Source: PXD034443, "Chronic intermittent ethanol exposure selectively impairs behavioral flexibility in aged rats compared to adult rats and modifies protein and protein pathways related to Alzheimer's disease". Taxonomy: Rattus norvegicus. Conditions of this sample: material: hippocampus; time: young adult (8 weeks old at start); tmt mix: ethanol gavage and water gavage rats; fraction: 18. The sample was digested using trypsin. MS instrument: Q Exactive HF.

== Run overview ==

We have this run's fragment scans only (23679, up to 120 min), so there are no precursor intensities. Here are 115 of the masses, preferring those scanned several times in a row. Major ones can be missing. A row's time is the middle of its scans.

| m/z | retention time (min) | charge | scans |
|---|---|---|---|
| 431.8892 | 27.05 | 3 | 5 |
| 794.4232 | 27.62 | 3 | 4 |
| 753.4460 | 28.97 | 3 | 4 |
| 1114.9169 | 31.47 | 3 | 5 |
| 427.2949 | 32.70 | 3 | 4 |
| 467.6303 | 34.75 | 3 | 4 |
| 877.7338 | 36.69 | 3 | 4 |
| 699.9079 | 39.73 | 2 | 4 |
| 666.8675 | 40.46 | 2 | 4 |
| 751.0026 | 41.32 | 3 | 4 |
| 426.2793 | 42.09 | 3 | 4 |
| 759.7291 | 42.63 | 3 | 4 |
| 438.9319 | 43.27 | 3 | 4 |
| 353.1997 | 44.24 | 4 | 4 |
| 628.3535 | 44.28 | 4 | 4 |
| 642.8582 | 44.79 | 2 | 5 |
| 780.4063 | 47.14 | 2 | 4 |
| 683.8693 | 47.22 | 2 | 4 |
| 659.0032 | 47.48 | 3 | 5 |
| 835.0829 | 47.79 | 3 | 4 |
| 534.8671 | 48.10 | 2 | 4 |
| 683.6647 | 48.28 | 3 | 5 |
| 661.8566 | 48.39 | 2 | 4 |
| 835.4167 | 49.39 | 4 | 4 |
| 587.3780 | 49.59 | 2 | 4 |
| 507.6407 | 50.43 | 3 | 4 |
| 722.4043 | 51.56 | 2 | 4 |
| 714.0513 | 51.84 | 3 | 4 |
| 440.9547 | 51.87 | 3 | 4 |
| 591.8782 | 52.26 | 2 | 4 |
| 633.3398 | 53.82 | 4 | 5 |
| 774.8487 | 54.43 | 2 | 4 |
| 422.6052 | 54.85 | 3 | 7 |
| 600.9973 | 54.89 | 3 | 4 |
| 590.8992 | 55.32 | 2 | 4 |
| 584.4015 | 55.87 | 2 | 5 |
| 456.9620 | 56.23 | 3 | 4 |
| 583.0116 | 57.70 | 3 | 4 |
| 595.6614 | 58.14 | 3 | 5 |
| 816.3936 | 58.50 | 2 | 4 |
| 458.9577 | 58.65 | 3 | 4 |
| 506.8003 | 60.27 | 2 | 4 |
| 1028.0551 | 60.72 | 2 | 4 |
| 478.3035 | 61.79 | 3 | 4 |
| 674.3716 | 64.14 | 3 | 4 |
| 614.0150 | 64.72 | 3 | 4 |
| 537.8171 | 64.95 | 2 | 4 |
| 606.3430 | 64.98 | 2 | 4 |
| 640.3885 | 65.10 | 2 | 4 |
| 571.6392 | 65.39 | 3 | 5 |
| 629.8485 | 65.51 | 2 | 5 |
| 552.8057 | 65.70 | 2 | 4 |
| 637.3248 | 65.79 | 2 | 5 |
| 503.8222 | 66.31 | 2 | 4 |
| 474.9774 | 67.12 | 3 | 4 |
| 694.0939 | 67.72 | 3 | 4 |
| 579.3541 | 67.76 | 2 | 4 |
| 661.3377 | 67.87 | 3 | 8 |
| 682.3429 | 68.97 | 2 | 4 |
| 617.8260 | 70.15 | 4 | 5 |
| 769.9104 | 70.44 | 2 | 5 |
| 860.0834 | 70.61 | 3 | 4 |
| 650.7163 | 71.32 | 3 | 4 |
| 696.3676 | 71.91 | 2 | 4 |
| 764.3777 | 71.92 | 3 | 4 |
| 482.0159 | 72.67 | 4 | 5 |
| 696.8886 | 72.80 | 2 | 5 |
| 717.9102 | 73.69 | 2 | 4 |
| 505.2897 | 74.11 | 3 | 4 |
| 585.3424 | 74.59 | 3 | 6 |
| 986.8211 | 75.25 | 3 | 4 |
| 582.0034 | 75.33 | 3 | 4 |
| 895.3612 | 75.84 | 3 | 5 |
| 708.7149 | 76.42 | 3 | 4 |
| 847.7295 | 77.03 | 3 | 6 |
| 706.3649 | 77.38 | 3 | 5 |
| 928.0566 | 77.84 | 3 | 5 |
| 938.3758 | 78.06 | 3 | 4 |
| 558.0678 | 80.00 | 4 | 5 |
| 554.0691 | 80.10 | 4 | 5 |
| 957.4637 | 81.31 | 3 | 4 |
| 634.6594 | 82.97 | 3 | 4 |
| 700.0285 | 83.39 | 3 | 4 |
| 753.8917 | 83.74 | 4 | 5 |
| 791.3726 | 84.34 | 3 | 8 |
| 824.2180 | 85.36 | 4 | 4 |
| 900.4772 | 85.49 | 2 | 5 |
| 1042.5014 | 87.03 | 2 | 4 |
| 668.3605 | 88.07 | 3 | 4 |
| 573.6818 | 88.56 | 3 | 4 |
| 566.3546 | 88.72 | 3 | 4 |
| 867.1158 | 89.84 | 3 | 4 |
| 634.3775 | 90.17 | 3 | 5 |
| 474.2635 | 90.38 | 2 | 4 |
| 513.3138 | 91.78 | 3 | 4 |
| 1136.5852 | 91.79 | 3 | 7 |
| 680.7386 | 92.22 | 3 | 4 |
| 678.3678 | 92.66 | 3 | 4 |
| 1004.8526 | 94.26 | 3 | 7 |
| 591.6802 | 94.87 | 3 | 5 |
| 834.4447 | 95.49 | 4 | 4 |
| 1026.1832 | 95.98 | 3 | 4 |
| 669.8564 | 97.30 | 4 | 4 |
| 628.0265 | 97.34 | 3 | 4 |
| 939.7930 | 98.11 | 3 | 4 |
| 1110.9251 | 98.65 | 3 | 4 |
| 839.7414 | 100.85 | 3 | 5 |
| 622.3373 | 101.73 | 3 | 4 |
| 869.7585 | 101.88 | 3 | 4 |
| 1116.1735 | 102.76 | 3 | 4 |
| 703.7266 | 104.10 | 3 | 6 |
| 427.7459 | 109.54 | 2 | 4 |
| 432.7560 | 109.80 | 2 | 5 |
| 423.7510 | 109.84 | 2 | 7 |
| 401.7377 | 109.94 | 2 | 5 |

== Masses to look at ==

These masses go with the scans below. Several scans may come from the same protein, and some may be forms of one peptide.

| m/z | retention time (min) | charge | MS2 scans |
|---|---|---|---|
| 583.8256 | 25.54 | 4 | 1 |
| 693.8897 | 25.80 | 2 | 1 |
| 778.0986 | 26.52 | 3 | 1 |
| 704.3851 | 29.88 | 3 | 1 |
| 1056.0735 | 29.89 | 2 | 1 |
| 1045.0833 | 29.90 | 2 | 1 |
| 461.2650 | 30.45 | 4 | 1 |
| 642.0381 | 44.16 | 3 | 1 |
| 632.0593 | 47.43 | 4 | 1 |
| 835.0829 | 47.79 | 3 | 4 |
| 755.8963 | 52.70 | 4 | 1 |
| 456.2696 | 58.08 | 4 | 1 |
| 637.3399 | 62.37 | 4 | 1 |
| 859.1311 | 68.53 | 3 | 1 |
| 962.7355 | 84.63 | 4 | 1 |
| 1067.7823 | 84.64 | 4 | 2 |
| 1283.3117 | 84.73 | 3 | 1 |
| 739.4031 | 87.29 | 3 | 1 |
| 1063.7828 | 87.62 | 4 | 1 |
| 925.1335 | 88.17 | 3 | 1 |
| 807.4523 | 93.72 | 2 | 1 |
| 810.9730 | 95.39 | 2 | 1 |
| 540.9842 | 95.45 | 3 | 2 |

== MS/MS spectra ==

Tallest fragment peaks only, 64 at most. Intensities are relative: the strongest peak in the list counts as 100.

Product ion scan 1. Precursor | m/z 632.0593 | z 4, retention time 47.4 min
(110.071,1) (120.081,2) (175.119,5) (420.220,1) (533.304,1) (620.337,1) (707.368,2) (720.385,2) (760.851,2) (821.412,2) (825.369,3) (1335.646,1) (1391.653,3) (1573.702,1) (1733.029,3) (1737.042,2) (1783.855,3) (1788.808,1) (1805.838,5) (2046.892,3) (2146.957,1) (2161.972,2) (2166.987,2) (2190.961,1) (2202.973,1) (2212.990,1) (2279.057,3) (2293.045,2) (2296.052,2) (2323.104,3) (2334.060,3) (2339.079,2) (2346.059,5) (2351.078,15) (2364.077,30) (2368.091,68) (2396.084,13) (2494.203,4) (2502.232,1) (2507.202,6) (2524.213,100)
Annotated peaks: none made
Likeliest peptide: no peptide assigned

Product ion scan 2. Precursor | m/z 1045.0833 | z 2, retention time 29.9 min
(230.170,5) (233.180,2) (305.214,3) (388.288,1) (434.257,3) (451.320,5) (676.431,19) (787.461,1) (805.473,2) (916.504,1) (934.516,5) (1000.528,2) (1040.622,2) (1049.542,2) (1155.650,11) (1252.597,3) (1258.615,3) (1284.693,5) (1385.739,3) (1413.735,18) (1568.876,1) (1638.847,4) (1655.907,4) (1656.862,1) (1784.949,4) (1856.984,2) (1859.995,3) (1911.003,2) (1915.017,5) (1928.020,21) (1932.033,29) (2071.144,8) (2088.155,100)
Annotated peaks: 451.320 (y1) | 676.431 (y3) | 805.473 (y4) | 934.516 (y5) | 1049.542 (y6) | 1568.876 (y8) | 1655.907 (y9) | 434.257 (b1) | 1040.622 (b4) | 1155.650 (b5) | 1284.693 (b6) | 1413.735 (b7) | 1638.847 (b9) | 787.461 (y4-H2O) | 916.504 (y5-H2O) | 1385.739 (a7) | 305.214 (intact tag)
Likeliest peptide: (tmtpro)-ESSK(tmtpro)DEEPQK(tmtpro)
Reliability: 99%
Protein: Microtubule-associated protein 2 (Map2, P15146)

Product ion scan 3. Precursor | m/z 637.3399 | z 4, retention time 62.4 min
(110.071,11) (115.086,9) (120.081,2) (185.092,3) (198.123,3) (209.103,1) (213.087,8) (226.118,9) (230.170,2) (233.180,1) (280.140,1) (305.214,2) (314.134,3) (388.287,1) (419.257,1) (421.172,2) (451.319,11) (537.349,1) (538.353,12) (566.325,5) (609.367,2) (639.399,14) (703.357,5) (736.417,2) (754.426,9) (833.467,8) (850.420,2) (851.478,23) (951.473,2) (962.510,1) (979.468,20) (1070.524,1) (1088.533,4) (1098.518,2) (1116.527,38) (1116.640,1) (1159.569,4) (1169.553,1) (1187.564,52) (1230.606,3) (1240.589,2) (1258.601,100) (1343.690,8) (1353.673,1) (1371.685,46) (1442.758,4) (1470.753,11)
Annotated peaks: 451.319 (y1) | 538.353 (y2) | 639.399 (y3) | 754.426 (y4) | 851.478 (y5) | 703.357 (b4) | 850.420 (b5) | 979.468 (b6) | 1116.527 (b7) | 1187.564 (b8) | 1258.601 (b9) | 1371.685 (b10) | 1470.753 (b11) | 736.417 (y4-H2O) | 833.467 (y5-H2O) | 962.510 (y6-NH3) | 1098.518 (b7-H2O) | 1169.553 (b8-H2O) | 1240.589 (b9-H2O) | 1353.673 (b10-H2O) | 951.473 (a6) | 1088.533 (a7) | 1159.569 (a8) | 1230.606 (a9) | 1343.690 (a10) | 1442.758 (a11) | 185.092 (PD-CO internal) | 198.123 (PQ-CO internal) | 209.103 (HA internal) | 213.087 (PD internal) | 226.118 (PQ internal) | 280.140 (HAA internal) | 314.134 (PDT internal) | 110.071 (imm H) | 120.081 (imm F) | 305.214 (intact tag)
Likeliest peptide: (tmtpro)-PGEDFEHAALVPQPDTSK(tmtpro)
Reliability: 98%
Protein: Microtubule-associated protein 2 (Map2, P15146)

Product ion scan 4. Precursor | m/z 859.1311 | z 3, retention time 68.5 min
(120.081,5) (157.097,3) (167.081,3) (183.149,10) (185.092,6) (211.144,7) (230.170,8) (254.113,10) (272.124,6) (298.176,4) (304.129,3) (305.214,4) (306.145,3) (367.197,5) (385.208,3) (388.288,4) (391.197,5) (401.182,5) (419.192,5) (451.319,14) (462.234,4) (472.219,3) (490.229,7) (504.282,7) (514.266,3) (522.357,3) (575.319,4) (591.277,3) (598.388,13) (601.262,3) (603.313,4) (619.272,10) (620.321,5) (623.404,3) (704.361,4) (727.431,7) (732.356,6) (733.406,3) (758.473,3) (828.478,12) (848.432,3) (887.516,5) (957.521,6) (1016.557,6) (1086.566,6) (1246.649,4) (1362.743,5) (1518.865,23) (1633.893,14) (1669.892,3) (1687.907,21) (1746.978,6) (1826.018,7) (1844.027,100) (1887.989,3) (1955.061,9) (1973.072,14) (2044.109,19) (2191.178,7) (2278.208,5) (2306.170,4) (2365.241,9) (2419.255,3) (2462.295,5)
Annotated peaks: 451.319 (y1) | 598.388 (y2) | 727.431 (y3) | 828.478 (y4) | 957.521 (y5) | 1086.566 (y6) | 1518.865 (y7) | 1633.893 (y8) | 1746.978 (y9) | 1844.027 (y10) | 1973.072 (y11) | 2044.109 (y12) | 2191.178 (y13) | 2278.208 (y14) | 2365.241 (y15) | 2462.295 (y16) | 211.144 (b2) | 298.176 (b3) | 385.208 (b4) | 603.313 (b6) | 732.356 (b7) | 1826.018 (y10-H2O) | 1955.061 (y11-H2O) | 367.197 (b4-H2O) | 514.266 (b5-H2O) | 183.149 (a2) | 575.319 (a6) | 704.361 (a7) | 157.097 (PS-CO internal) | 167.081 (PS-H2O internal) | 185.092 (PS internal) | 254.113 (PSS-H2O internal) | 272.124 (PSS internal) | 306.145 (SFA internal) | 419.192 (PSSF internal) | 490.229 (PSSFA internal) | 619.272 (PSSFAE internal) | 758.473 (PLDK(tmtpro) internal) | 887.516 (PLDK(tmtpro)E internal) | 1016.557 (PLDK(tmtpro)EE internal) | 120.081 (imm F) | 305.214 (intact tag)
Likeliest peptide: LPSSFAEPLDK(tmtpro)EETEFK(tmtpro)
Reliability: 99%
Protein: Microtubule-associated protein 2 (Map2, P15146)

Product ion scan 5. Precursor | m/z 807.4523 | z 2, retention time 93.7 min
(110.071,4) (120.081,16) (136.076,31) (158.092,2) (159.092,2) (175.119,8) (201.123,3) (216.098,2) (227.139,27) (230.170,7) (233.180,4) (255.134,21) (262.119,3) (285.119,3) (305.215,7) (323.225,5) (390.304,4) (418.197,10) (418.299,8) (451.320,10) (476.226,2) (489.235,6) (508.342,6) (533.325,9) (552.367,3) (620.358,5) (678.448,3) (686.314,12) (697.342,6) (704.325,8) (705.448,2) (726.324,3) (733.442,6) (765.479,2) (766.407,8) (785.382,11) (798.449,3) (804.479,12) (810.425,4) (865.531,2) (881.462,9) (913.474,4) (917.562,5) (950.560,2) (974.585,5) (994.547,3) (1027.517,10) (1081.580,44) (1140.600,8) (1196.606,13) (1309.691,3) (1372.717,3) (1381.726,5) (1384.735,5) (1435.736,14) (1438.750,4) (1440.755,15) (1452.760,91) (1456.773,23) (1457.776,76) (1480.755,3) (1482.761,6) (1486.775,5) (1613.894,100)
Annotated peaks: 175.119 (y1) | 697.342 (y6) | 810.425 (y7) | 881.462 (y8) | 994.547 (y9) | 1081.580 (y10) | 1196.606 (y11) | 418.299 (b1) | 533.325 (b2) | 620.358 (b3) | 733.442 (b4) | 804.479 (b5) | 917.562 (b6) | 974.585 (b7) | 158.092 (y1-NH3) | 476.226 (y4-NH3) | 390.304 (a1) | 705.448 (a4) | 798.449 (prec-H2O++) | 1613.894 (prec) | 120.081 (imm F) | 305.215 (intact tag)
Likeliest peptide: (tmtpro)-LDSIALGFNFGR
Reliability: 99%
Protein: Microtubule-associated protein 2 (Map2, P15146)

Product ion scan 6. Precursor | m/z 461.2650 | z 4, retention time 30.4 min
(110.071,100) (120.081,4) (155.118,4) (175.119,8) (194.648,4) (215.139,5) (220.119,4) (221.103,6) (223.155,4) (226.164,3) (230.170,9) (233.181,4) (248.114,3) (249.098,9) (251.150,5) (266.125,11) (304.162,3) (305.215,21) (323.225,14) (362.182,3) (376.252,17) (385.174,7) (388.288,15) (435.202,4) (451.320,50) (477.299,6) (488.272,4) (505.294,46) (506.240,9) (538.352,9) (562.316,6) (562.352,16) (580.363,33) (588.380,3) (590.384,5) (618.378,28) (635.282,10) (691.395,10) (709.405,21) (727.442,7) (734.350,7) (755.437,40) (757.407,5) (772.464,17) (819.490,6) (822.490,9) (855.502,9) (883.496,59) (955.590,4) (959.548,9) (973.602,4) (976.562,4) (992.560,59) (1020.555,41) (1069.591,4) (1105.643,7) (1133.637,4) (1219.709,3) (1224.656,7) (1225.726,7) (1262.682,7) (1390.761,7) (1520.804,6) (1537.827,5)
Annotated peaks: 451.320 (y1) | 226.164 (y1++) | 580.363 (y2) | 709.405 (y3) | 822.490 (y4) | 959.548 (y5) | 1224.656 (y7) | 376.252 (b1) | 505.294 (b2) | 618.378 (b3) | 755.437 (b4) | 883.496 (b5) | 1020.555 (b6) | 1133.637 (b7) | 1262.682 (b8) | 562.352 (y2-H2O) | 691.395 (y3-H2O) | 1069.591 (y6-H2O) | 477.299 (a2) | 590.384 (a3) | 727.442 (a4) | 855.502 (a5) | 992.560 (a6) | 1105.643 (a7) | 223.155 (IH-CO internal) | 251.150 (IH internal) | 266.125 (HQ internal) | 110.071 (imm H) | 305.215 (intact tag)
Likeliest peptide: (tmtpro)-AEIHQHLEEK(tmtpro)
Reliability: 99%
Protein: RCG51764, isoform CRA_e (rCG_51764, A6K3C3)

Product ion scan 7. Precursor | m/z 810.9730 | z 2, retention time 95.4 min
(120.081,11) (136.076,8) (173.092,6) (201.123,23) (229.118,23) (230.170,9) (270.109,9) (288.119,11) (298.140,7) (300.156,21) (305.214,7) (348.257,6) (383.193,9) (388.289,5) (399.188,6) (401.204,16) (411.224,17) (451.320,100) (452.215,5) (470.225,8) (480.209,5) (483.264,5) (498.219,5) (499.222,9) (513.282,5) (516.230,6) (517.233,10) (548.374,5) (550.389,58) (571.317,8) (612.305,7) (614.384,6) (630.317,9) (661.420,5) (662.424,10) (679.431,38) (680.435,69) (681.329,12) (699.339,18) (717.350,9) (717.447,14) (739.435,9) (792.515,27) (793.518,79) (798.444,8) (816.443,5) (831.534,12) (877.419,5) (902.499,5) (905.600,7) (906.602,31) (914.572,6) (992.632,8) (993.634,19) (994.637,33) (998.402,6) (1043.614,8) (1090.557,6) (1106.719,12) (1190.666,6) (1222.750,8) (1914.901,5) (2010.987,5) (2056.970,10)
Annotated peaks: 451.320 (y1) | 550.389 (y2) | 679.431 (y3) | 792.515 (y4) | 905.600 (y5) | 992.632 (y6) | 229.118 (b2) | 300.156 (b3) | 401.204 (b4) | 516.230 (b5) | 661.420 (y3-H2O) | 383.193 (b4-H2O) | 498.219 (b5-H2O) | 201.123 (a2) | 270.109 (ATD-H2O internal) | 288.119 (ATD internal) | 305.214 (intact tag)
Likeliest peptide: DLATDLSLIEVK(tmtpro)
Reliability: 99%
Protein: Microtubule-associated protein 2 (Map2, P15146)

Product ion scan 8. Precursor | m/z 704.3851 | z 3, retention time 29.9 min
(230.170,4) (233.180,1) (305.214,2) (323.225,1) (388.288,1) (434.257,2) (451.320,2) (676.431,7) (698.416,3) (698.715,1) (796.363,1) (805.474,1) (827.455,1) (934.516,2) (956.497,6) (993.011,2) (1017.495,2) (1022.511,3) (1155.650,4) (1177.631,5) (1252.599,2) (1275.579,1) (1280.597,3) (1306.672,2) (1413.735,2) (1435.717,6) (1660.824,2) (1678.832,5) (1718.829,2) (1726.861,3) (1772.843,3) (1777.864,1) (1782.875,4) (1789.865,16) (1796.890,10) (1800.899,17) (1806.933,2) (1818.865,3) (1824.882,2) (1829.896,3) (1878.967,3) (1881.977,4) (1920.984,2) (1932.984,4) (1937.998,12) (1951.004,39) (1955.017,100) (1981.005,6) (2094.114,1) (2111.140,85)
Annotated peaks: 451.320 (y1) | 676.431 (y3) | 805.474 (y4) | 956.497 (y5) | 434.257 (b1) | 1155.650 (b5) | 1306.672 (b6) | 1435.717 (b7) | 1660.824 (b9) | 698.715 (prec-NH3+++) | 2111.140 (prec) | 305.214 (intact tag)
Likeliest peptide: (tmtpro)-ESSK(tmtpro)DEEPQK(tmtpro) with a sodium ion in place of a proton (+21.982 Da); the site is not settled
Reliability: 40%
Protein: Microtubule-associated protein 2 (Map2, P15146), if the peptide is right

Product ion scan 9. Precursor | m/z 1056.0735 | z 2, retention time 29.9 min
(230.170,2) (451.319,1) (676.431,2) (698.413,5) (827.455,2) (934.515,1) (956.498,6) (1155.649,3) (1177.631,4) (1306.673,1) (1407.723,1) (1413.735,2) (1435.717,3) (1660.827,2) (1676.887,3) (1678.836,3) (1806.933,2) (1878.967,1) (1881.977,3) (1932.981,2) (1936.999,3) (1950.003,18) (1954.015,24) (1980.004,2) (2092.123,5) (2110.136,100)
Annotated peaks: 451.319 (y1) | 676.431 (y3) | 827.455 (y4) | 956.498 (y5) | 1155.649 (b5) | 1435.717 (b7) | 1660.827 (b9) | 1407.723 (a7)
Likeliest peptide: (tmtpro)-ESSK(tmtpro)DEEPQK(tmtpro), carrying a sodium ion in place of a proton (+21.982 Da) at an undetermined site
Reliability: 40%
Protein: Microtubule-associated protein 2 (Map2, P15146), if the peptide is right

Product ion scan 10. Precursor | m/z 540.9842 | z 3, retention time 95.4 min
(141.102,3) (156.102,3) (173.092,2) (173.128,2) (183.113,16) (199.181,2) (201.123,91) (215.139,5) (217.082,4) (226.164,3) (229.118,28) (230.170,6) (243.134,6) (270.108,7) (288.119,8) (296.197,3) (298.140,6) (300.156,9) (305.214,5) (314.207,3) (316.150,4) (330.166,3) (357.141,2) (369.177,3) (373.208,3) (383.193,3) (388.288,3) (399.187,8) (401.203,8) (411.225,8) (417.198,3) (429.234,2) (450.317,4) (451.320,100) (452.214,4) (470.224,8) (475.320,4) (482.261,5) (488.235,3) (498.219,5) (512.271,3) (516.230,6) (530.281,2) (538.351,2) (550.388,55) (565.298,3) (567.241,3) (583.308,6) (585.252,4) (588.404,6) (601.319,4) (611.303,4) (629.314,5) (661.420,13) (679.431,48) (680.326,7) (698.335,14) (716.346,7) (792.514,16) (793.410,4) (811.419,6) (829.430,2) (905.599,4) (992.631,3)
Same neutral mass as scan 7, in a different charge state and at about the same time. Recurring here: scan 7's b4, b5, y1, y2, y3, y4, y5 and y6.
Annotated peaks: 451.320 (y1) | 226.164 (y1++) | 550.388 (y2) | 679.431 (y3) | 792.514 (y4) | 905.599 (y5) | 992.631 (y6) | 229.118 (b2) | 300.156 (b3) | 401.203 (b4) | 516.230 (b5) | 629.314 (b6) | 716.346 (b7) | 829.430 (b8) | 661.420 (y3-H2O) | 383.193 (b4-H2O) | 498.219 (b5-H2O) | 611.303 (b6-H2O) | 698.335 (b7-H2O) | 811.419 (b8-H2O) | 201.123 (a2) | 373.208 (a4) | 488.235 (a5) | 601.319 (a6) | 173.092 (AT internal) | 215.139 (IE-CO internal) | 217.082 (TD internal) | 243.134 (IE internal) | 270.108 (ATD-H2O internal) | 288.119 (ATD internal) | 296.197 (LSL-H2O internal) | 298.140 (DLS-H2O internal) | 314.207 (LSL internal) | 316.150 (DLS internal) | 330.166 (TDL internal) | 417.198 (TDLS internal) | 429.234 (DLSL internal) | 305.214 (intact tag)
Likeliest peptide: DLATDLSLIEVK(tmtpro)
Reliability: 99%
Protein: Microtubule-associated protein 2 (Map2, P15146)

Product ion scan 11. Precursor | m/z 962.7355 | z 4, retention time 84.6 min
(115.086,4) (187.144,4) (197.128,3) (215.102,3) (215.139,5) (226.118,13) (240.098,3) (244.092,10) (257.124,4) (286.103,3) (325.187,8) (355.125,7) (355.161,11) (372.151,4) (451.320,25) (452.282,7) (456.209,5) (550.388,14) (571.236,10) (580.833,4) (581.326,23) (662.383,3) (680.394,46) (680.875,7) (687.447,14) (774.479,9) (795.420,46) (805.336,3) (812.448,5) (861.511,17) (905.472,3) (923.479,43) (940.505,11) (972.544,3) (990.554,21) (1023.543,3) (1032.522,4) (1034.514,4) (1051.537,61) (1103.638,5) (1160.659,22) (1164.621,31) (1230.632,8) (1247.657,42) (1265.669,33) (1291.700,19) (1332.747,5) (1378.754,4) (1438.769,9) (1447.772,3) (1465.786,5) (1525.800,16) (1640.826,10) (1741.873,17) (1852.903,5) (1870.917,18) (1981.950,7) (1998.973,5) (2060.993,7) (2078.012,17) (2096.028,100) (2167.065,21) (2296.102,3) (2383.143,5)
Annotated peaks: 451.320 (y1) | 550.388 (y2) | 687.447 (y3) | 774.479 (y4) | 861.511 (y5) | 990.554 (y6) | 1103.638 (y7) | 1160.659 (y8) | 580.833 (y8++) | 1291.700 (y9) | 1438.769 (y10) | 1525.800 (y11) | 1640.826 (y12) | 1741.873 (y13) | 1870.917 (y14) | 1998.973 (y15) | 2096.028 (y16) | 2167.065 (y17) | 2296.102 (y18) | 2383.143 (y19) | 452.282 (b1) | 581.326 (b2) | 680.394 (b3) | 795.420 (b4) | 923.479 (b5) | 1051.537 (b6) | 1164.621 (b7) | 1265.669 (b8) | 1378.754 (b9) | 1465.786 (b10) | 972.544 (y6-H2O) | 1852.903 (y14-H2O) | 1981.950 (y15-NH3) | 2078.012 (y16-H2O) | 662.383 (b3-H2O) | 905.472 (b5-H2O) | 1034.514 (b6-NH3) | 1247.657 (b8-H2O) | 1447.772 (b10-H2O) | 1023.543 (a6) | 187.144 (LT-CO internal) | 197.128 (LT-H2O internal) | 215.102 (VD internal) | 215.139 (LT internal) | 226.118 (PQ internal) | 244.092 (DQ internal) | 257.124 (QQ internal) | 355.161 (PQE internal) | 372.151 (DQQ internal) | 456.209 (PQET internal) | 571.236 (PQETD internal)
Likeliest peptide: (tmtpro)-FEVDQQLTLSSEAPQETDSFMGIESSHVK(tmtpro)
Reliability: 99%
Protein: Microtubule-associated protein 2 (Map2, P15146)

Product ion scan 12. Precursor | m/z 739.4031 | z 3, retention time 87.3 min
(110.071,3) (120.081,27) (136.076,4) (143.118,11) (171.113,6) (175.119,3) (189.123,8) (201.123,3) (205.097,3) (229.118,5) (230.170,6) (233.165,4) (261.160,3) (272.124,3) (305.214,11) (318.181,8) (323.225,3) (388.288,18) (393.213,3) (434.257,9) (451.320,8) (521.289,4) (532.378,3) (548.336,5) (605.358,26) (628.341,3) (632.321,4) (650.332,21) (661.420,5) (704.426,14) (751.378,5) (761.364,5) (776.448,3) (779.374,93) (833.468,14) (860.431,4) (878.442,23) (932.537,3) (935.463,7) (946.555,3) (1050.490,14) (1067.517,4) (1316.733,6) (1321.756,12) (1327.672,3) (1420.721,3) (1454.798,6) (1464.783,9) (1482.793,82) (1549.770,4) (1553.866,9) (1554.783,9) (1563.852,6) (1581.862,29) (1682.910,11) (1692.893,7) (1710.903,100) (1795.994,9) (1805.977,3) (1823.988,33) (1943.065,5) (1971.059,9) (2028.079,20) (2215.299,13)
Annotated peaks: 189.123 (y2) | 393.213 (y4) | 434.257 (b1) | 521.289 (b2) | 650.332 (b3) | 779.374 (b4) | 878.442 (b5) | 935.463 (b6) | 1050.490 (b7) | 1482.793 (b8) | 1581.862 (b9) | 1710.903 (b10) | 1823.988 (b11) | 1971.059 (b12) | 2028.079 (b13) | 171.113 (y2-H2O) | 632.321 (b3-H2O) | 761.364 (b4-H2O) | 860.431 (b5-H2O) | 1464.783 (b8-H2O) | 1563.852 (b9-H2O) | 1692.893 (b10-H2O) | 1805.977 (b11-H2O) | 751.378 (a4) | 1454.798 (a8) | 1553.866 (a9) | 1682.910 (a10) | 1795.994 (a11) | 1943.065 (a12) | 201.123 (EV-CO internal) | 205.097 (FG internal) | 229.118 (EV internal) | 233.165 (LF-CO internal) | 261.160 (LF internal) | 272.124 (VGD internal) | 318.181 (LFG internal) | 532.378 (K(tmtpro)V internal) | 548.336 (DK(tmtpro) internal) | 605.358 (GDK(tmtpro) internal) | 661.420 (K(tmtpro)VE internal) | 704.426 (VGDK(tmtpro) internal) | 776.448 (DK(tmtpro)VE internal) | 120.081 (imm F) | 305.214 (intact tag)
Likeliest peptide: (tmtpro)-ESEEVGDK(tmtpro)VELFGLG
Reliability: 99%
Protein: Microtubule-associated protein 2 (Map2, P15146)

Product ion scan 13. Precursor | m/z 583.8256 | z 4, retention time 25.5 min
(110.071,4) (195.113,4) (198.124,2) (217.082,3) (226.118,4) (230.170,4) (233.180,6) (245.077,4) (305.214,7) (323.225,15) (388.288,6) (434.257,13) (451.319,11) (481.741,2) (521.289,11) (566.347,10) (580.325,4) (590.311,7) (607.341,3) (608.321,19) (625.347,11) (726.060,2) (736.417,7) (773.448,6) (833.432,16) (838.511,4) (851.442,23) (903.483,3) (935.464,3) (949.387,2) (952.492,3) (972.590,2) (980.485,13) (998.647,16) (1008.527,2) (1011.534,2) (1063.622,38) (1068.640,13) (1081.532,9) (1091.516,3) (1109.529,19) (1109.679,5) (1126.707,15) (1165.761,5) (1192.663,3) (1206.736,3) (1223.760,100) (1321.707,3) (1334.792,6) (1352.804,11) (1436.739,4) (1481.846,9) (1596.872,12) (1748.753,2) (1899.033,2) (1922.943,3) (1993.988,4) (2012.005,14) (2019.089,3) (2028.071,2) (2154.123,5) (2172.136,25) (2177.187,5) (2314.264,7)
Annotated peaks: 451.319 (y1) | 566.347 (y2) | 998.647 (y3) | 1126.707 (y4) | 1223.760 (y5) | 1352.804 (y6) | 1481.846 (y7) | 1596.872 (y8) | 217.082 (b2) | 736.417 (b4) | 851.442 (b5) | 980.485 (b6) | 1109.529 (b7) | 1109.679 (y4-NH3) | 1206.736 (y5-NH3) | 1334.792 (y6-H2O) | 833.432 (b5-H2O) | 481.741 (b6-H2O++) | 1091.516 (b7-H2O) | 952.492 (a6) | 1081.532 (a7) | 198.124 (PQ-CO internal) | 226.118 (PQ internal) | 245.077 (DE internal) | 773.448 (PQK(tmtpro)D internal) | 305.214 (intact tag)
Likeliest peptide: ESSK(tmtpro)DEEPQK(tmtpro)DK(tmtpro)
Reliability: 99%
Protein: Microtubule-associated protein 2 (Map2, P15146)

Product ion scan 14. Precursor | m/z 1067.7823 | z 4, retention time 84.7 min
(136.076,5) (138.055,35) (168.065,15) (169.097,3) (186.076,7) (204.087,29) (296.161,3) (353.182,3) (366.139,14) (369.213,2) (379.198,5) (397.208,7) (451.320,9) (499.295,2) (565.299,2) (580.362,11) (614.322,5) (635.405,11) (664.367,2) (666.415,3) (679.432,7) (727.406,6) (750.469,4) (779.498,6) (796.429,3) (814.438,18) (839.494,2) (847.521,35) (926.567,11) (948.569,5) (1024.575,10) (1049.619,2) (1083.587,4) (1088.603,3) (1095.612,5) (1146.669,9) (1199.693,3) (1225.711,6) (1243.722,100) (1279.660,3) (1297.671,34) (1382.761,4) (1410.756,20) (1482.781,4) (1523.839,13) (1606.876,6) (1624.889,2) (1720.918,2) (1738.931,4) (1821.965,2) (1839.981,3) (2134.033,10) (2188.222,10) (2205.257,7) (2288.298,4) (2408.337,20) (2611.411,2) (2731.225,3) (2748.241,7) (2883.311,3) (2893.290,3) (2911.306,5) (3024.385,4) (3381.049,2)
Annotated peaks: 451.320 (y1) | 580.362 (y2) | 679.432 (y3) | 750.469 (y4) | 847.521 (y5) | 948.569 (y6) | 1049.619 (y7) | 1146.669 (y8) | 1243.722 (y9) | 499.295 (b2) | 614.322 (b3) | 727.406 (b4) | 814.438 (b5) | 1024.575 (b7) | 1095.612 (b8) | 1297.671 (b10) | 1410.756 (b11) | 1523.839 (b12) | 1624.889 (b13) | 1738.931 (b14) | 1839.981 (b15) | 1225.711 (y9-H2O) | 796.429 (b5-H2O) | 1279.660 (b10-H2O) | 1606.876 (b13-H2O) | 1720.918 (b14-H2O) | 1821.965 (b15-H2O) | 2731.225 (b24-H2O) | 1382.761 (a11) | 169.097 (PA internal) | 296.161 (PPT internal) | 369.213 (SPLA internal) | 397.208 (PPTT internal) | 565.299 (PPTTPA internal) | 136.076 (imm Y)
Likeliest peptide: (tmtpro)-GHDLSPLASDILTNTSGSM(ox)DEGDDYLPPTTPAVEK(tmtpro)
Reliability: 99%
Protein: Microtubule-associated protein 2 (Map2, P15146)

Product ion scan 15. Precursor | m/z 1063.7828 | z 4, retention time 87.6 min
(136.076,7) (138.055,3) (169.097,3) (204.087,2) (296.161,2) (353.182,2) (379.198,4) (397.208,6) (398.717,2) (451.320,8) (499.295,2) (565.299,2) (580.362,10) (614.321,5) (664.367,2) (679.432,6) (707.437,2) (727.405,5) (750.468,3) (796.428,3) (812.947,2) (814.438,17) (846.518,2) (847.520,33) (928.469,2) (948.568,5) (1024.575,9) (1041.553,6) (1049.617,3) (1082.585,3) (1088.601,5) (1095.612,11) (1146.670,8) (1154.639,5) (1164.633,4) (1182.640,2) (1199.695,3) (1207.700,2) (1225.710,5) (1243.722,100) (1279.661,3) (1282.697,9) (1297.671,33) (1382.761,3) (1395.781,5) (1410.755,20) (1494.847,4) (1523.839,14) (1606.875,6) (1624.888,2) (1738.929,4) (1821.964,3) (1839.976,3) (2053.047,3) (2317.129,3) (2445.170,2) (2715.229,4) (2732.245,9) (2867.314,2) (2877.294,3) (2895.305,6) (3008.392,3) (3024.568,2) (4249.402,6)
Relative to scan 14, the neutral mass is about 16.00 Da lighter. Shared peaks include scan 14's y2, y3, y4, y5, y6, y7, y8 and y9.
Annotated peaks: 451.320 (y1) | 580.362 (y2) | 679.432 (y3) | 750.468 (y4) | 847.520 (y5) | 948.568 (y6) | 1049.617 (y7) | 1146.670 (y8) | 1243.722 (y9) | 499.295 (b2) | 614.321 (b3) | 727.405 (b4) | 814.438 (b5) | 1024.575 (b7) | 1095.612 (b8) | 1182.640 (b9) | 1297.671 (b10) | 1410.755 (b11) | 1523.839 (b12) | 1624.888 (b13) | 812.947 (b13++) | 1738.929 (b14) | 1839.976 (b15) | 2317.129 (b20) | 1225.710 (y9-H2O) | 796.428 (b5-H2O) | 398.717 (b5-H2O++) | 1164.633 (b9-H2O) | 1279.661 (b10-H2O) | 1606.875 (b13-H2O) | 1821.964 (b15-H2O) | 2053.047 (b18-H2O) | 2715.229 (b24-H2O) | 1382.761 (a11) | 169.097 (PA internal) | 296.161 (PPT internal) | 397.208 (PPTT internal) | 565.299 (PPTTPA internal) | 136.076 (imm Y)
Likeliest peptide: (tmtpro)-GHDLSPLASDILTNTSGSMDEGDDYLPPTTPAVEK(tmtpro)
Reliability: 99%
Protein: Microtubule-associated protein 2 (Map2, P15146)

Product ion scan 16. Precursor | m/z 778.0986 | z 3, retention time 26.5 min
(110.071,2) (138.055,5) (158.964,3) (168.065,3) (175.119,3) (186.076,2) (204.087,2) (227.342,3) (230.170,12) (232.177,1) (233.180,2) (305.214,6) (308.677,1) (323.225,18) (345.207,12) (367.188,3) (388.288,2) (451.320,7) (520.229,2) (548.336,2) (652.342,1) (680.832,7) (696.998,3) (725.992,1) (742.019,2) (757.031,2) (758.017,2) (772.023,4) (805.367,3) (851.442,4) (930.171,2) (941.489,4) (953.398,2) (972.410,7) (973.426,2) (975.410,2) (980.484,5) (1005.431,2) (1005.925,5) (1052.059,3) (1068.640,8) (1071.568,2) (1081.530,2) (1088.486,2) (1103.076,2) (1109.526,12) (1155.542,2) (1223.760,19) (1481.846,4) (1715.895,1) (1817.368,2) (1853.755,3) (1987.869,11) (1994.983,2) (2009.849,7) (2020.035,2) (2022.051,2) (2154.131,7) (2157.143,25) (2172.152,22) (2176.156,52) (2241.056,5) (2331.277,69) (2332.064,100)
The same neutral mass as scan 13, in a different charge state. The peaks in common include that scan's b5, b6, b7, y1, y5 and y7.
Annotated peaks: 451.320 (y1) | 1223.760 (y5) | 1481.846 (y7) | 851.442 (b5) | 980.484 (b6) | 1109.526 (b7) | 941.489 (b11++) | 548.336 (y2-H2O) | 1081.530 (a7) | 305.214 (intact tag)
Likeliest peptide: ESSK(tmtpro)DEEPQK(tmtpro)DK(tmtpro)
Reliability: 60%
Protein: Microtubule-associated protein 2 (Map2, P15146), if the peptide is right

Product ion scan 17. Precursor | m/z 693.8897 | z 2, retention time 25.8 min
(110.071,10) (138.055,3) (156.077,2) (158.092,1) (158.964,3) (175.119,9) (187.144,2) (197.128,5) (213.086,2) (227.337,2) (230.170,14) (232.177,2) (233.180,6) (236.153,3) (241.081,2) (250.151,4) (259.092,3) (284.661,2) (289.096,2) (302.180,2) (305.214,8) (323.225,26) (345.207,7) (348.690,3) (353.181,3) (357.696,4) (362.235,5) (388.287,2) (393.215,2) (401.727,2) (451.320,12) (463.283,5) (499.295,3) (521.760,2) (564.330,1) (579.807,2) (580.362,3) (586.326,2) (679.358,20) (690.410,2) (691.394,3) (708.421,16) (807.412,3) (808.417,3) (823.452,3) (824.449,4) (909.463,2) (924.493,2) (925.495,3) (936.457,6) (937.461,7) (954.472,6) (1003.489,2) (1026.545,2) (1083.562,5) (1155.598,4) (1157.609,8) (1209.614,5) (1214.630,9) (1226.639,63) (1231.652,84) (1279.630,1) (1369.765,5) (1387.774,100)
Annotated peaks: 451.320 (y1) | 580.362 (y2) | 708.421 (y3) | 823.452 (y4) | 924.493 (y5) | 362.235 (b1) | 463.283 (b2) | 564.330 (b3) | 679.358 (b4) | 807.412 (b5) | 936.457 (b6) | 690.410 (y3-H2O) | 691.394 (y3-NH3) | 305.214 (intact tag)
Likeliest peptide: (tmtpro)-GTTDQEK(tmtpro)
Reliability: 99%
Protein: Microtubule-associated protein 2 (Map2, P15146)

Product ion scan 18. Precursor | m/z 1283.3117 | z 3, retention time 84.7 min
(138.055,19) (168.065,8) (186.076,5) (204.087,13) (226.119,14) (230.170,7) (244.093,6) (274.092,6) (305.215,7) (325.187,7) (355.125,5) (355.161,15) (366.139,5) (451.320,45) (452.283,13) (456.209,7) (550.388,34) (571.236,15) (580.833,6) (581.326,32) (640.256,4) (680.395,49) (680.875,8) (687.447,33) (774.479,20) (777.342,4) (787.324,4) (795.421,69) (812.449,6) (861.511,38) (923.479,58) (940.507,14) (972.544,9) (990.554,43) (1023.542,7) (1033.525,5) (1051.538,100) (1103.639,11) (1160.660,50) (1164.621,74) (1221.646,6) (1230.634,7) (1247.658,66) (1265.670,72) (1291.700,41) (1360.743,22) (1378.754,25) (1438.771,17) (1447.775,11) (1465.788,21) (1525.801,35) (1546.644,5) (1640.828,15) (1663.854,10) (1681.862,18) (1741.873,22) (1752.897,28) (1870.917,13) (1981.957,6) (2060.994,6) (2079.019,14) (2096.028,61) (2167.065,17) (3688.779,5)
The same neutral mass as scan 11, at another charge and at about the same time. The peaks in common include that scan's y9, y10, y11, y12, y13, y14, y16 and y17.
Annotated peaks: 451.320 (y1) | 550.388 (y2) | 687.447 (y3) | 774.479 (y4) | 861.511 (y5) | 990.554 (y6) | 1103.639 (y7) | 1160.660 (y8) | 580.833 (y8++) | 1291.700 (y9) | 1438.771 (y10) | 1525.801 (y11) | 1640.828 (y12) | 1741.873 (y13) | 1870.917 (y14) | 2096.028 (y16) | 2167.065 (y17) | 452.283 (b1) | 581.326 (b2) | 680.395 (b3) | 795.421 (b4) | 923.479 (b5) | 1051.538 (b6) | 1164.621 (b7) | 1265.670 (b8) | 1378.754 (b9) | 1465.788 (b10) | 1681.862 (b12) | 1752.897 (b13) | 972.544 (y6-H2O) | 1981.957 (y15-NH3) | 2079.019 (y16-NH3) | 1033.525 (b6-H2O) | 1247.658 (b8-H2O) | 1360.743 (b9-H2O) | 1447.775 (b10-H2O) | 1663.854 (b12-H2O) | 1023.542 (a6) | 226.119 (PQ internal) | 244.093 (DQ internal) | 355.161 (PQE internal) | 456.209 (PQET internal) | 571.236 (PQETD internal) | 305.215 (intact tag)
Likeliest peptide: (tmtpro)-FEVDQQLTLSSEAPQETDSFMGIESSHVK(tmtpro)
Reliability: 99%
Protein: Microtubule-associated protein 2 (Map2, P15146)

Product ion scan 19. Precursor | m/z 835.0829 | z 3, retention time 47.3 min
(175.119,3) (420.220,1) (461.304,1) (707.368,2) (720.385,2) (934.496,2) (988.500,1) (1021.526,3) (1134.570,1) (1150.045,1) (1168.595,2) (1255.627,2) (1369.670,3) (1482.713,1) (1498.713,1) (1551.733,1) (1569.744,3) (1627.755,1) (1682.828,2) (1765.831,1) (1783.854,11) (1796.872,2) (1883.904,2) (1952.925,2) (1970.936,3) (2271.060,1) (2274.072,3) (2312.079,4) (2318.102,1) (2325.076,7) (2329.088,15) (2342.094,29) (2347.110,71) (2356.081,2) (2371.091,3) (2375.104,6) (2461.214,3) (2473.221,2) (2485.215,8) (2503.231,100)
Annotated peaks: 175.119 (y1) | 420.220 (y4) | 707.368 (y7) | 934.496 (y9) | 1021.526 (y10) | 1168.595 (y11) | 1255.627 (y12) | 1369.670 (y13) | 1498.713 (y14) | 1627.755 (y15) | 1783.854 (y16) | 461.304 (b2) | 720.385 (b5) | 1134.570 (b8) | 1482.713 (b11) | 1569.744 (b12) | 1682.828 (b13) | 1796.872 (b14) | 1883.904 (b15) | 1970.936 (b16) | 1765.831 (y16-H2O) | 988.500 (b7-NH3) | 1551.733 (b12-H2O) | 1952.925 (b16-H2O) | 2312.079 (b20-NH3) | 2503.231 (prec)
Likeliest peptide: (tmtpro)-GVSGDREENSFSLNSSISSAR
Reliability: 99%
Protein: Microtubule-associated protein 2 (Map2, P15146)

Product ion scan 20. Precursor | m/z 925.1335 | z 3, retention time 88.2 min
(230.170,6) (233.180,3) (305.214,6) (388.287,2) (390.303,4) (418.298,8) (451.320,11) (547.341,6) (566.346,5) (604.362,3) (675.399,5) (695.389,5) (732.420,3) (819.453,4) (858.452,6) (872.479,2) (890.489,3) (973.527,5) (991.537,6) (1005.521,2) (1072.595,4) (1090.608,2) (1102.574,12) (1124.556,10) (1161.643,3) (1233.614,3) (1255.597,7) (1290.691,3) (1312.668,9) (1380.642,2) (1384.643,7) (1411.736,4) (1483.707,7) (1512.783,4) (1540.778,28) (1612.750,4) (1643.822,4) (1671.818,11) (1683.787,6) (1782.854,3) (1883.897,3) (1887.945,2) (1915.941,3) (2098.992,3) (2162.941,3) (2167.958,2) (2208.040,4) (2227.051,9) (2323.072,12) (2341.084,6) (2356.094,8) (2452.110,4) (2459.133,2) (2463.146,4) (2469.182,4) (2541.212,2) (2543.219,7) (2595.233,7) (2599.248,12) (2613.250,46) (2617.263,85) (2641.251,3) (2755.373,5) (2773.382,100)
Annotated peaks: 451.320 (y1) | 566.346 (y2) | 695.389 (y3) | 858.452 (y4) | 1005.521 (y5) | 1102.574 (y6) | 1233.614 (y7) | 1384.643 (y8) | 1483.707 (y9) | 1612.750 (y10) | 1683.787 (y11) | 1782.854 (y12) | 1883.897 (y13) | 2098.992 (y16) | 2227.051 (y18) | 2356.094 (y19) | 418.298 (b1) | 547.341 (b2) | 604.362 (b3) | 675.399 (b4) | 732.420 (b5) | 819.453 (b6) | 890.489 (b7) | 991.537 (b8) | 1090.608 (b9) | 1161.643 (b10) | 1290.691 (b11) | 1540.778 (b13) | 1671.818 (b14) | 1915.941 (b16) | 2208.040 (b18) | 2323.072 (b19) | 872.479 (b7-H2O) | 973.527 (b8-H2O) | 1072.595 (b9-H2O) | 390.303 (a1) | 1512.783 (a13) | 1643.822 (a14) | 1887.945 (a16) | 2773.382 (prec) | 305.214 (intact tag)
Likeliest peptide: (tmtpro)-LEGAGSATVAEVEMPFYEDK(tmtpro) plus a sodium ion in place of a proton (+21.982 Da), site not determined
Reliability: 90%
Protein: Microtubule-associated protein 2 (Map2, P15146)

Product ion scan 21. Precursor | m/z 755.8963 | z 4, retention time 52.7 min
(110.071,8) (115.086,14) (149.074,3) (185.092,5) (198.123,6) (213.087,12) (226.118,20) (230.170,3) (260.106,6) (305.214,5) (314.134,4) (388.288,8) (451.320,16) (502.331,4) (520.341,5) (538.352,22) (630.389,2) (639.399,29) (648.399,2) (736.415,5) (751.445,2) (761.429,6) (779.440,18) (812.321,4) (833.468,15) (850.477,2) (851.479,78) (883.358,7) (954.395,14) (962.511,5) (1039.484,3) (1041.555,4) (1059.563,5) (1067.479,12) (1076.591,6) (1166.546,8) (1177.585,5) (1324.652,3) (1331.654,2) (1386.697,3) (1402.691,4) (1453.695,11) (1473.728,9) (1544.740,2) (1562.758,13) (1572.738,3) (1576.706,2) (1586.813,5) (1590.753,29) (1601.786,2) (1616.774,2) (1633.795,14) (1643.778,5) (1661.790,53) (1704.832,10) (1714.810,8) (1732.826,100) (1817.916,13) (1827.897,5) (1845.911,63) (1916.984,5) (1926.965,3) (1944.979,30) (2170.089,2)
Against scan 3, this peptide measures about 474.23 Da heavier. Shared peaks include scan 3's y1, y2, y3 and y5. Moved by the same mass: scan 3's b4 to 1177.585 (b8 here), b5 to 1324.652 (b9 here), b6 to 1453.695 (b10 here), b7 to 1590.753 (b11 here), b8 to 1661.790 (b12 here).
Annotated peaks: 451.320 (y1) | 538.352 (y2) | 639.399 (y3) | 851.479 (y5) | 1076.591 (y7) | 260.106 (b2) | 779.440 (b4) | 1177.585 (b8) | 1324.652 (b9) | 1453.695 (b10) | 1590.753 (b11) | 1661.790 (b12) | 1732.826 (b13) | 1845.911 (b14) | 1944.979 (b15) | 2170.089 (b17) | 520.341 (y2-H2O) | 736.415 (y4-H2O) | 833.468 (y5-H2O) | 962.511 (y6-NH3) | 1059.563 (y7-NH3) | 761.429 (b4-H2O) | 1572.738 (b11-H2O) | 1643.778 (b12-H2O) | 1714.810 (b13-H2O) | 1827.897 (b14-H2O) | 1926.965 (b15-H2O) | 751.445 (a4) | 1562.758 (a11) | 1633.795 (a12) | 1704.832 (a13) | 1817.916 (a14) | 1916.984 (a15) | 185.092 (PD-CO internal) | 198.123 (PQ-CO internal) | 213.087 (PD internal) | 226.118 (PQ internal) | 314.134 (PDT internal) | 630.389 (QSK(tmtpro)-H2O internal) | 648.399 (QSK(tmtpro) internal) | 110.071 (imm H) | 305.214 (intact tag)
Likeliest peptide: MQSK(tmtpro)PGEDFEHAALVPQPDTSK(tmtpro)
Reliability: 99%
Protein: Microtubule-associated protein 2 (Map2, P15146)

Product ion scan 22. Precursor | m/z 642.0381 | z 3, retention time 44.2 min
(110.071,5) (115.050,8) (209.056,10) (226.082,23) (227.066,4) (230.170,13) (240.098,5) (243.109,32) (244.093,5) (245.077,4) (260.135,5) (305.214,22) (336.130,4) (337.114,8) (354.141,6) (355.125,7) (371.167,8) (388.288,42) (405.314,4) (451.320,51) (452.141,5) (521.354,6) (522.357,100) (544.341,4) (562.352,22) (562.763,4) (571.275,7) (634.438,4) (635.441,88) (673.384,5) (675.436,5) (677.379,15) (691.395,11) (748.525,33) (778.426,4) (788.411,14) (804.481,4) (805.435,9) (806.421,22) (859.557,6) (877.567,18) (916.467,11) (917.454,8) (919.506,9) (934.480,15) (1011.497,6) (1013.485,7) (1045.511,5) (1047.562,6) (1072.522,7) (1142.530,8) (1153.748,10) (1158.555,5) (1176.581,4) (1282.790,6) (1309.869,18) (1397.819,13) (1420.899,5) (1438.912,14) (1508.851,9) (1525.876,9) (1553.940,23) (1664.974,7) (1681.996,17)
Annotated peaks: 451.320 (y1) | 522.357 (y2) | 635.441 (y3) | 748.525 (y4) | 877.567 (y5) | 1309.869 (y6) | 1438.912 (y7) | 1553.940 (y8) | 1681.996 (y9) | 243.109 (b2) | 371.167 (b3) | 1176.581 (b7) | 859.557 (y5-H2O) | 1420.899 (y7-H2O) | 1664.974 (y9-NH3) | 226.082 (b2-NH3) | 354.141 (b3-NH3) | 227.066 (DE-H2O internal) | 244.093 (QD internal) | 245.077 (DE internal) | 544.341 (EK(tmtpro)-H2O internal) | 562.352 (EK(tmtpro) internal) | 673.384 (EK(tmtpro)E-H2O internal) | 675.436 (K(tmtpro)EL internal) | 677.379 (DEK(tmtpro) internal) | 691.395 (EK(tmtpro)E internal) | 804.481 (EK(tmtpro)EL internal) | 805.435 (QDEK(tmtpro) internal) | 806.421 (DEK(tmtpro)E internal) | 305.214 (intact tag)
Likeliest peptide: NQQDEK(tmtpro)ELLAK(tmtpro)
Reliability: 99%
Protein: Microtubule-associated protein 2 (Map2, P15146)

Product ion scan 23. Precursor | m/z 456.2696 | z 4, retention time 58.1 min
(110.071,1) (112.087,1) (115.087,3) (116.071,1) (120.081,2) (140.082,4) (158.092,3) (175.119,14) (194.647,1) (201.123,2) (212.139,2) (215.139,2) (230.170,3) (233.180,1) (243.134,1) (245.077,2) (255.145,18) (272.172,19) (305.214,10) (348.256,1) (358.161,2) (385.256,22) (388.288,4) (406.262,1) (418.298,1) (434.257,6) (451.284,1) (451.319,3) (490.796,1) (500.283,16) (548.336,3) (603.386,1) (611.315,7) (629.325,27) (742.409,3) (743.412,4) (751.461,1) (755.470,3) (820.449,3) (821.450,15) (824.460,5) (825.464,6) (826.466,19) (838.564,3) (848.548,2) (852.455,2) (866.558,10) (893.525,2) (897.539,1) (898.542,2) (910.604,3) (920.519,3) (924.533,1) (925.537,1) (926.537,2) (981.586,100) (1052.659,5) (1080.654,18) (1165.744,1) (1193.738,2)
Annotated peaks: 175.119 (y1) | 272.172 (y2) | 385.256 (y3) | 500.283 (y4) | 629.325 (y5) | 742.409 (y6) | 434.257 (b1) | 866.558 (b2) | 981.586 (b3) | 1080.654 (b4) | 1193.738 (b5) | 158.092 (y1-NH3) | 255.145 (y2-NH3) | 611.315 (y5-H2O) | 848.548 (b2-H2O) | 406.262 (a1) | 838.564 (a2) | 1052.659 (a4) | 1165.744 (a5) | 215.139 (LE-CO internal) | 243.134 (LE internal) | 245.077 (ED internal) | 358.161 (LED internal) | 548.336 (K(tmtpro)D internal) | 112.087 (imm R-NH3) | 305.214 (intact tag)
Likeliest peptide: (tmtpro)-EK(tmtpro)DVLEDIPR
Reliability: 99%
Protein: Microtubule-associated protein 2 (Map2, P15146)

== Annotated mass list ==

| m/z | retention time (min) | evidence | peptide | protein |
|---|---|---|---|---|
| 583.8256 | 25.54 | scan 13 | ESSK(tmtpro)DEEPQK(tmtpro)DK(tmtpro) | Map2 |
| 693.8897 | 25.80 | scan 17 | (tmtpro)-GTTDQEK(tmtpro) | Map2 |
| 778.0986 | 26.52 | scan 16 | ESSK(tmtpro)DEEPQK(tmtpro)DK(tmtpro) (uncertain) | Map2, if the peptide is right |
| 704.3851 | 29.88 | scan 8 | (tmtpro)-ESSK(tmtpro)DEEPQK(tmtpro) with a sodium ion in place of a proton (+21.982 Da) (unlocalised) (only a guess) | Map2, if the peptide is right |
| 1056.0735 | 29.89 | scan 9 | (tmtpro)-ESSK(tmtpro)DEEPQK(tmtpro) with a sodium ion in place of a proton (+21.982 Da); the site is not settled (only a guess) | Map2, if the peptide is right |
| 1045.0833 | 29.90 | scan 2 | (tmtpro)-ESSK(tmtpro)DEEPQK(tmtpro) | Map2 |
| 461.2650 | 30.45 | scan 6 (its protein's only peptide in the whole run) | (tmtpro)-AEIHQHLEEK(tmtpro) | RCG51764, isoform CRA_e (A6K3C3) (rests on one peptide) |
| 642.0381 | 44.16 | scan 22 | NQQDEK(tmtpro)ELLAK(tmtpro) | Map2 |
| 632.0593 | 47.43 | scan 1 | not assigned | - |
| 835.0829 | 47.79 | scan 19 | (tmtpro)-GVSGDREENSFSLNSSISSAR | Map2 |
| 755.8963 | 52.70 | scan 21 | MQSK(tmtpro)PGEDFEHAALVPQPDTSK(tmtpro) | Map2 |
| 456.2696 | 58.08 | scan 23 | (tmtpro)-EK(tmtpro)DVLEDIPR | Map2 |
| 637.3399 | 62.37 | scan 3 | (tmtpro)-PGEDFEHAALVPQPDTSK(tmtpro) | Map2 |
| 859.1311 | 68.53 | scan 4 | LPSSFAEPLDK(tmtpro)EETEFK(tmtpro) | Map2 |
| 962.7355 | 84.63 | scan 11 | (tmtpro)-FEVDQQLTLSSEAPQETDSFMGIESSHVK(tmtpro) | Map2 |
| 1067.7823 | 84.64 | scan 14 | (tmtpro)-GHDLSPLASDILTNTSGSM(ox)DEGDDYLPPTTPAVEK(tmtpro) | Map2 |
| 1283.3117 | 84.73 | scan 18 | (tmtpro)-FEVDQQLTLSSEAPQETDSFMGIESSHVK(tmtpro) | Map2 |
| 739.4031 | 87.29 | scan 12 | (tmtpro)-ESEEVGDK(tmtpro)VELFGLG | Map2 |
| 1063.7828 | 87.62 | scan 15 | (tmtpro)-GHDLSPLASDILTNTSGSMDEGDDYLPPTTPAVEK(tmtpro) | Map2 |
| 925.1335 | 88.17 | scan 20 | (tmtpro)-LEGAGSATVAEVEMPFYEDK(tmtpro) + a sodium ion in place of a proton (+21.982 Da) (site open) | Map2 |
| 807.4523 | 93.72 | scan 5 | (tmtpro)-LDSIALGFNFGR | Map2 |
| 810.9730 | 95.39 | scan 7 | DLATDLSLIEVK(tmtpro) | Map2 |
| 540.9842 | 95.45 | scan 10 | DLATDLSLIEVK(tmtpro) | Map2 |

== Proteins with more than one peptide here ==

- Scans 2, 3, 4, 5, 7, 10, 11, 12, 13, 14, 15, 17, 18, 19, 20, 21, 22 and 23: 15 peptides of Microtubule-associated protein 2 (Map2, P15146). These scans cover residues 167-205, 294-303, 365-376, 414-420, 547-566, 613-623, 712-758, 910-921, 982-996, 1079-1107 and 1560-1580 of its 1861 residues. Scans 8, 9 and 16 may belong here too.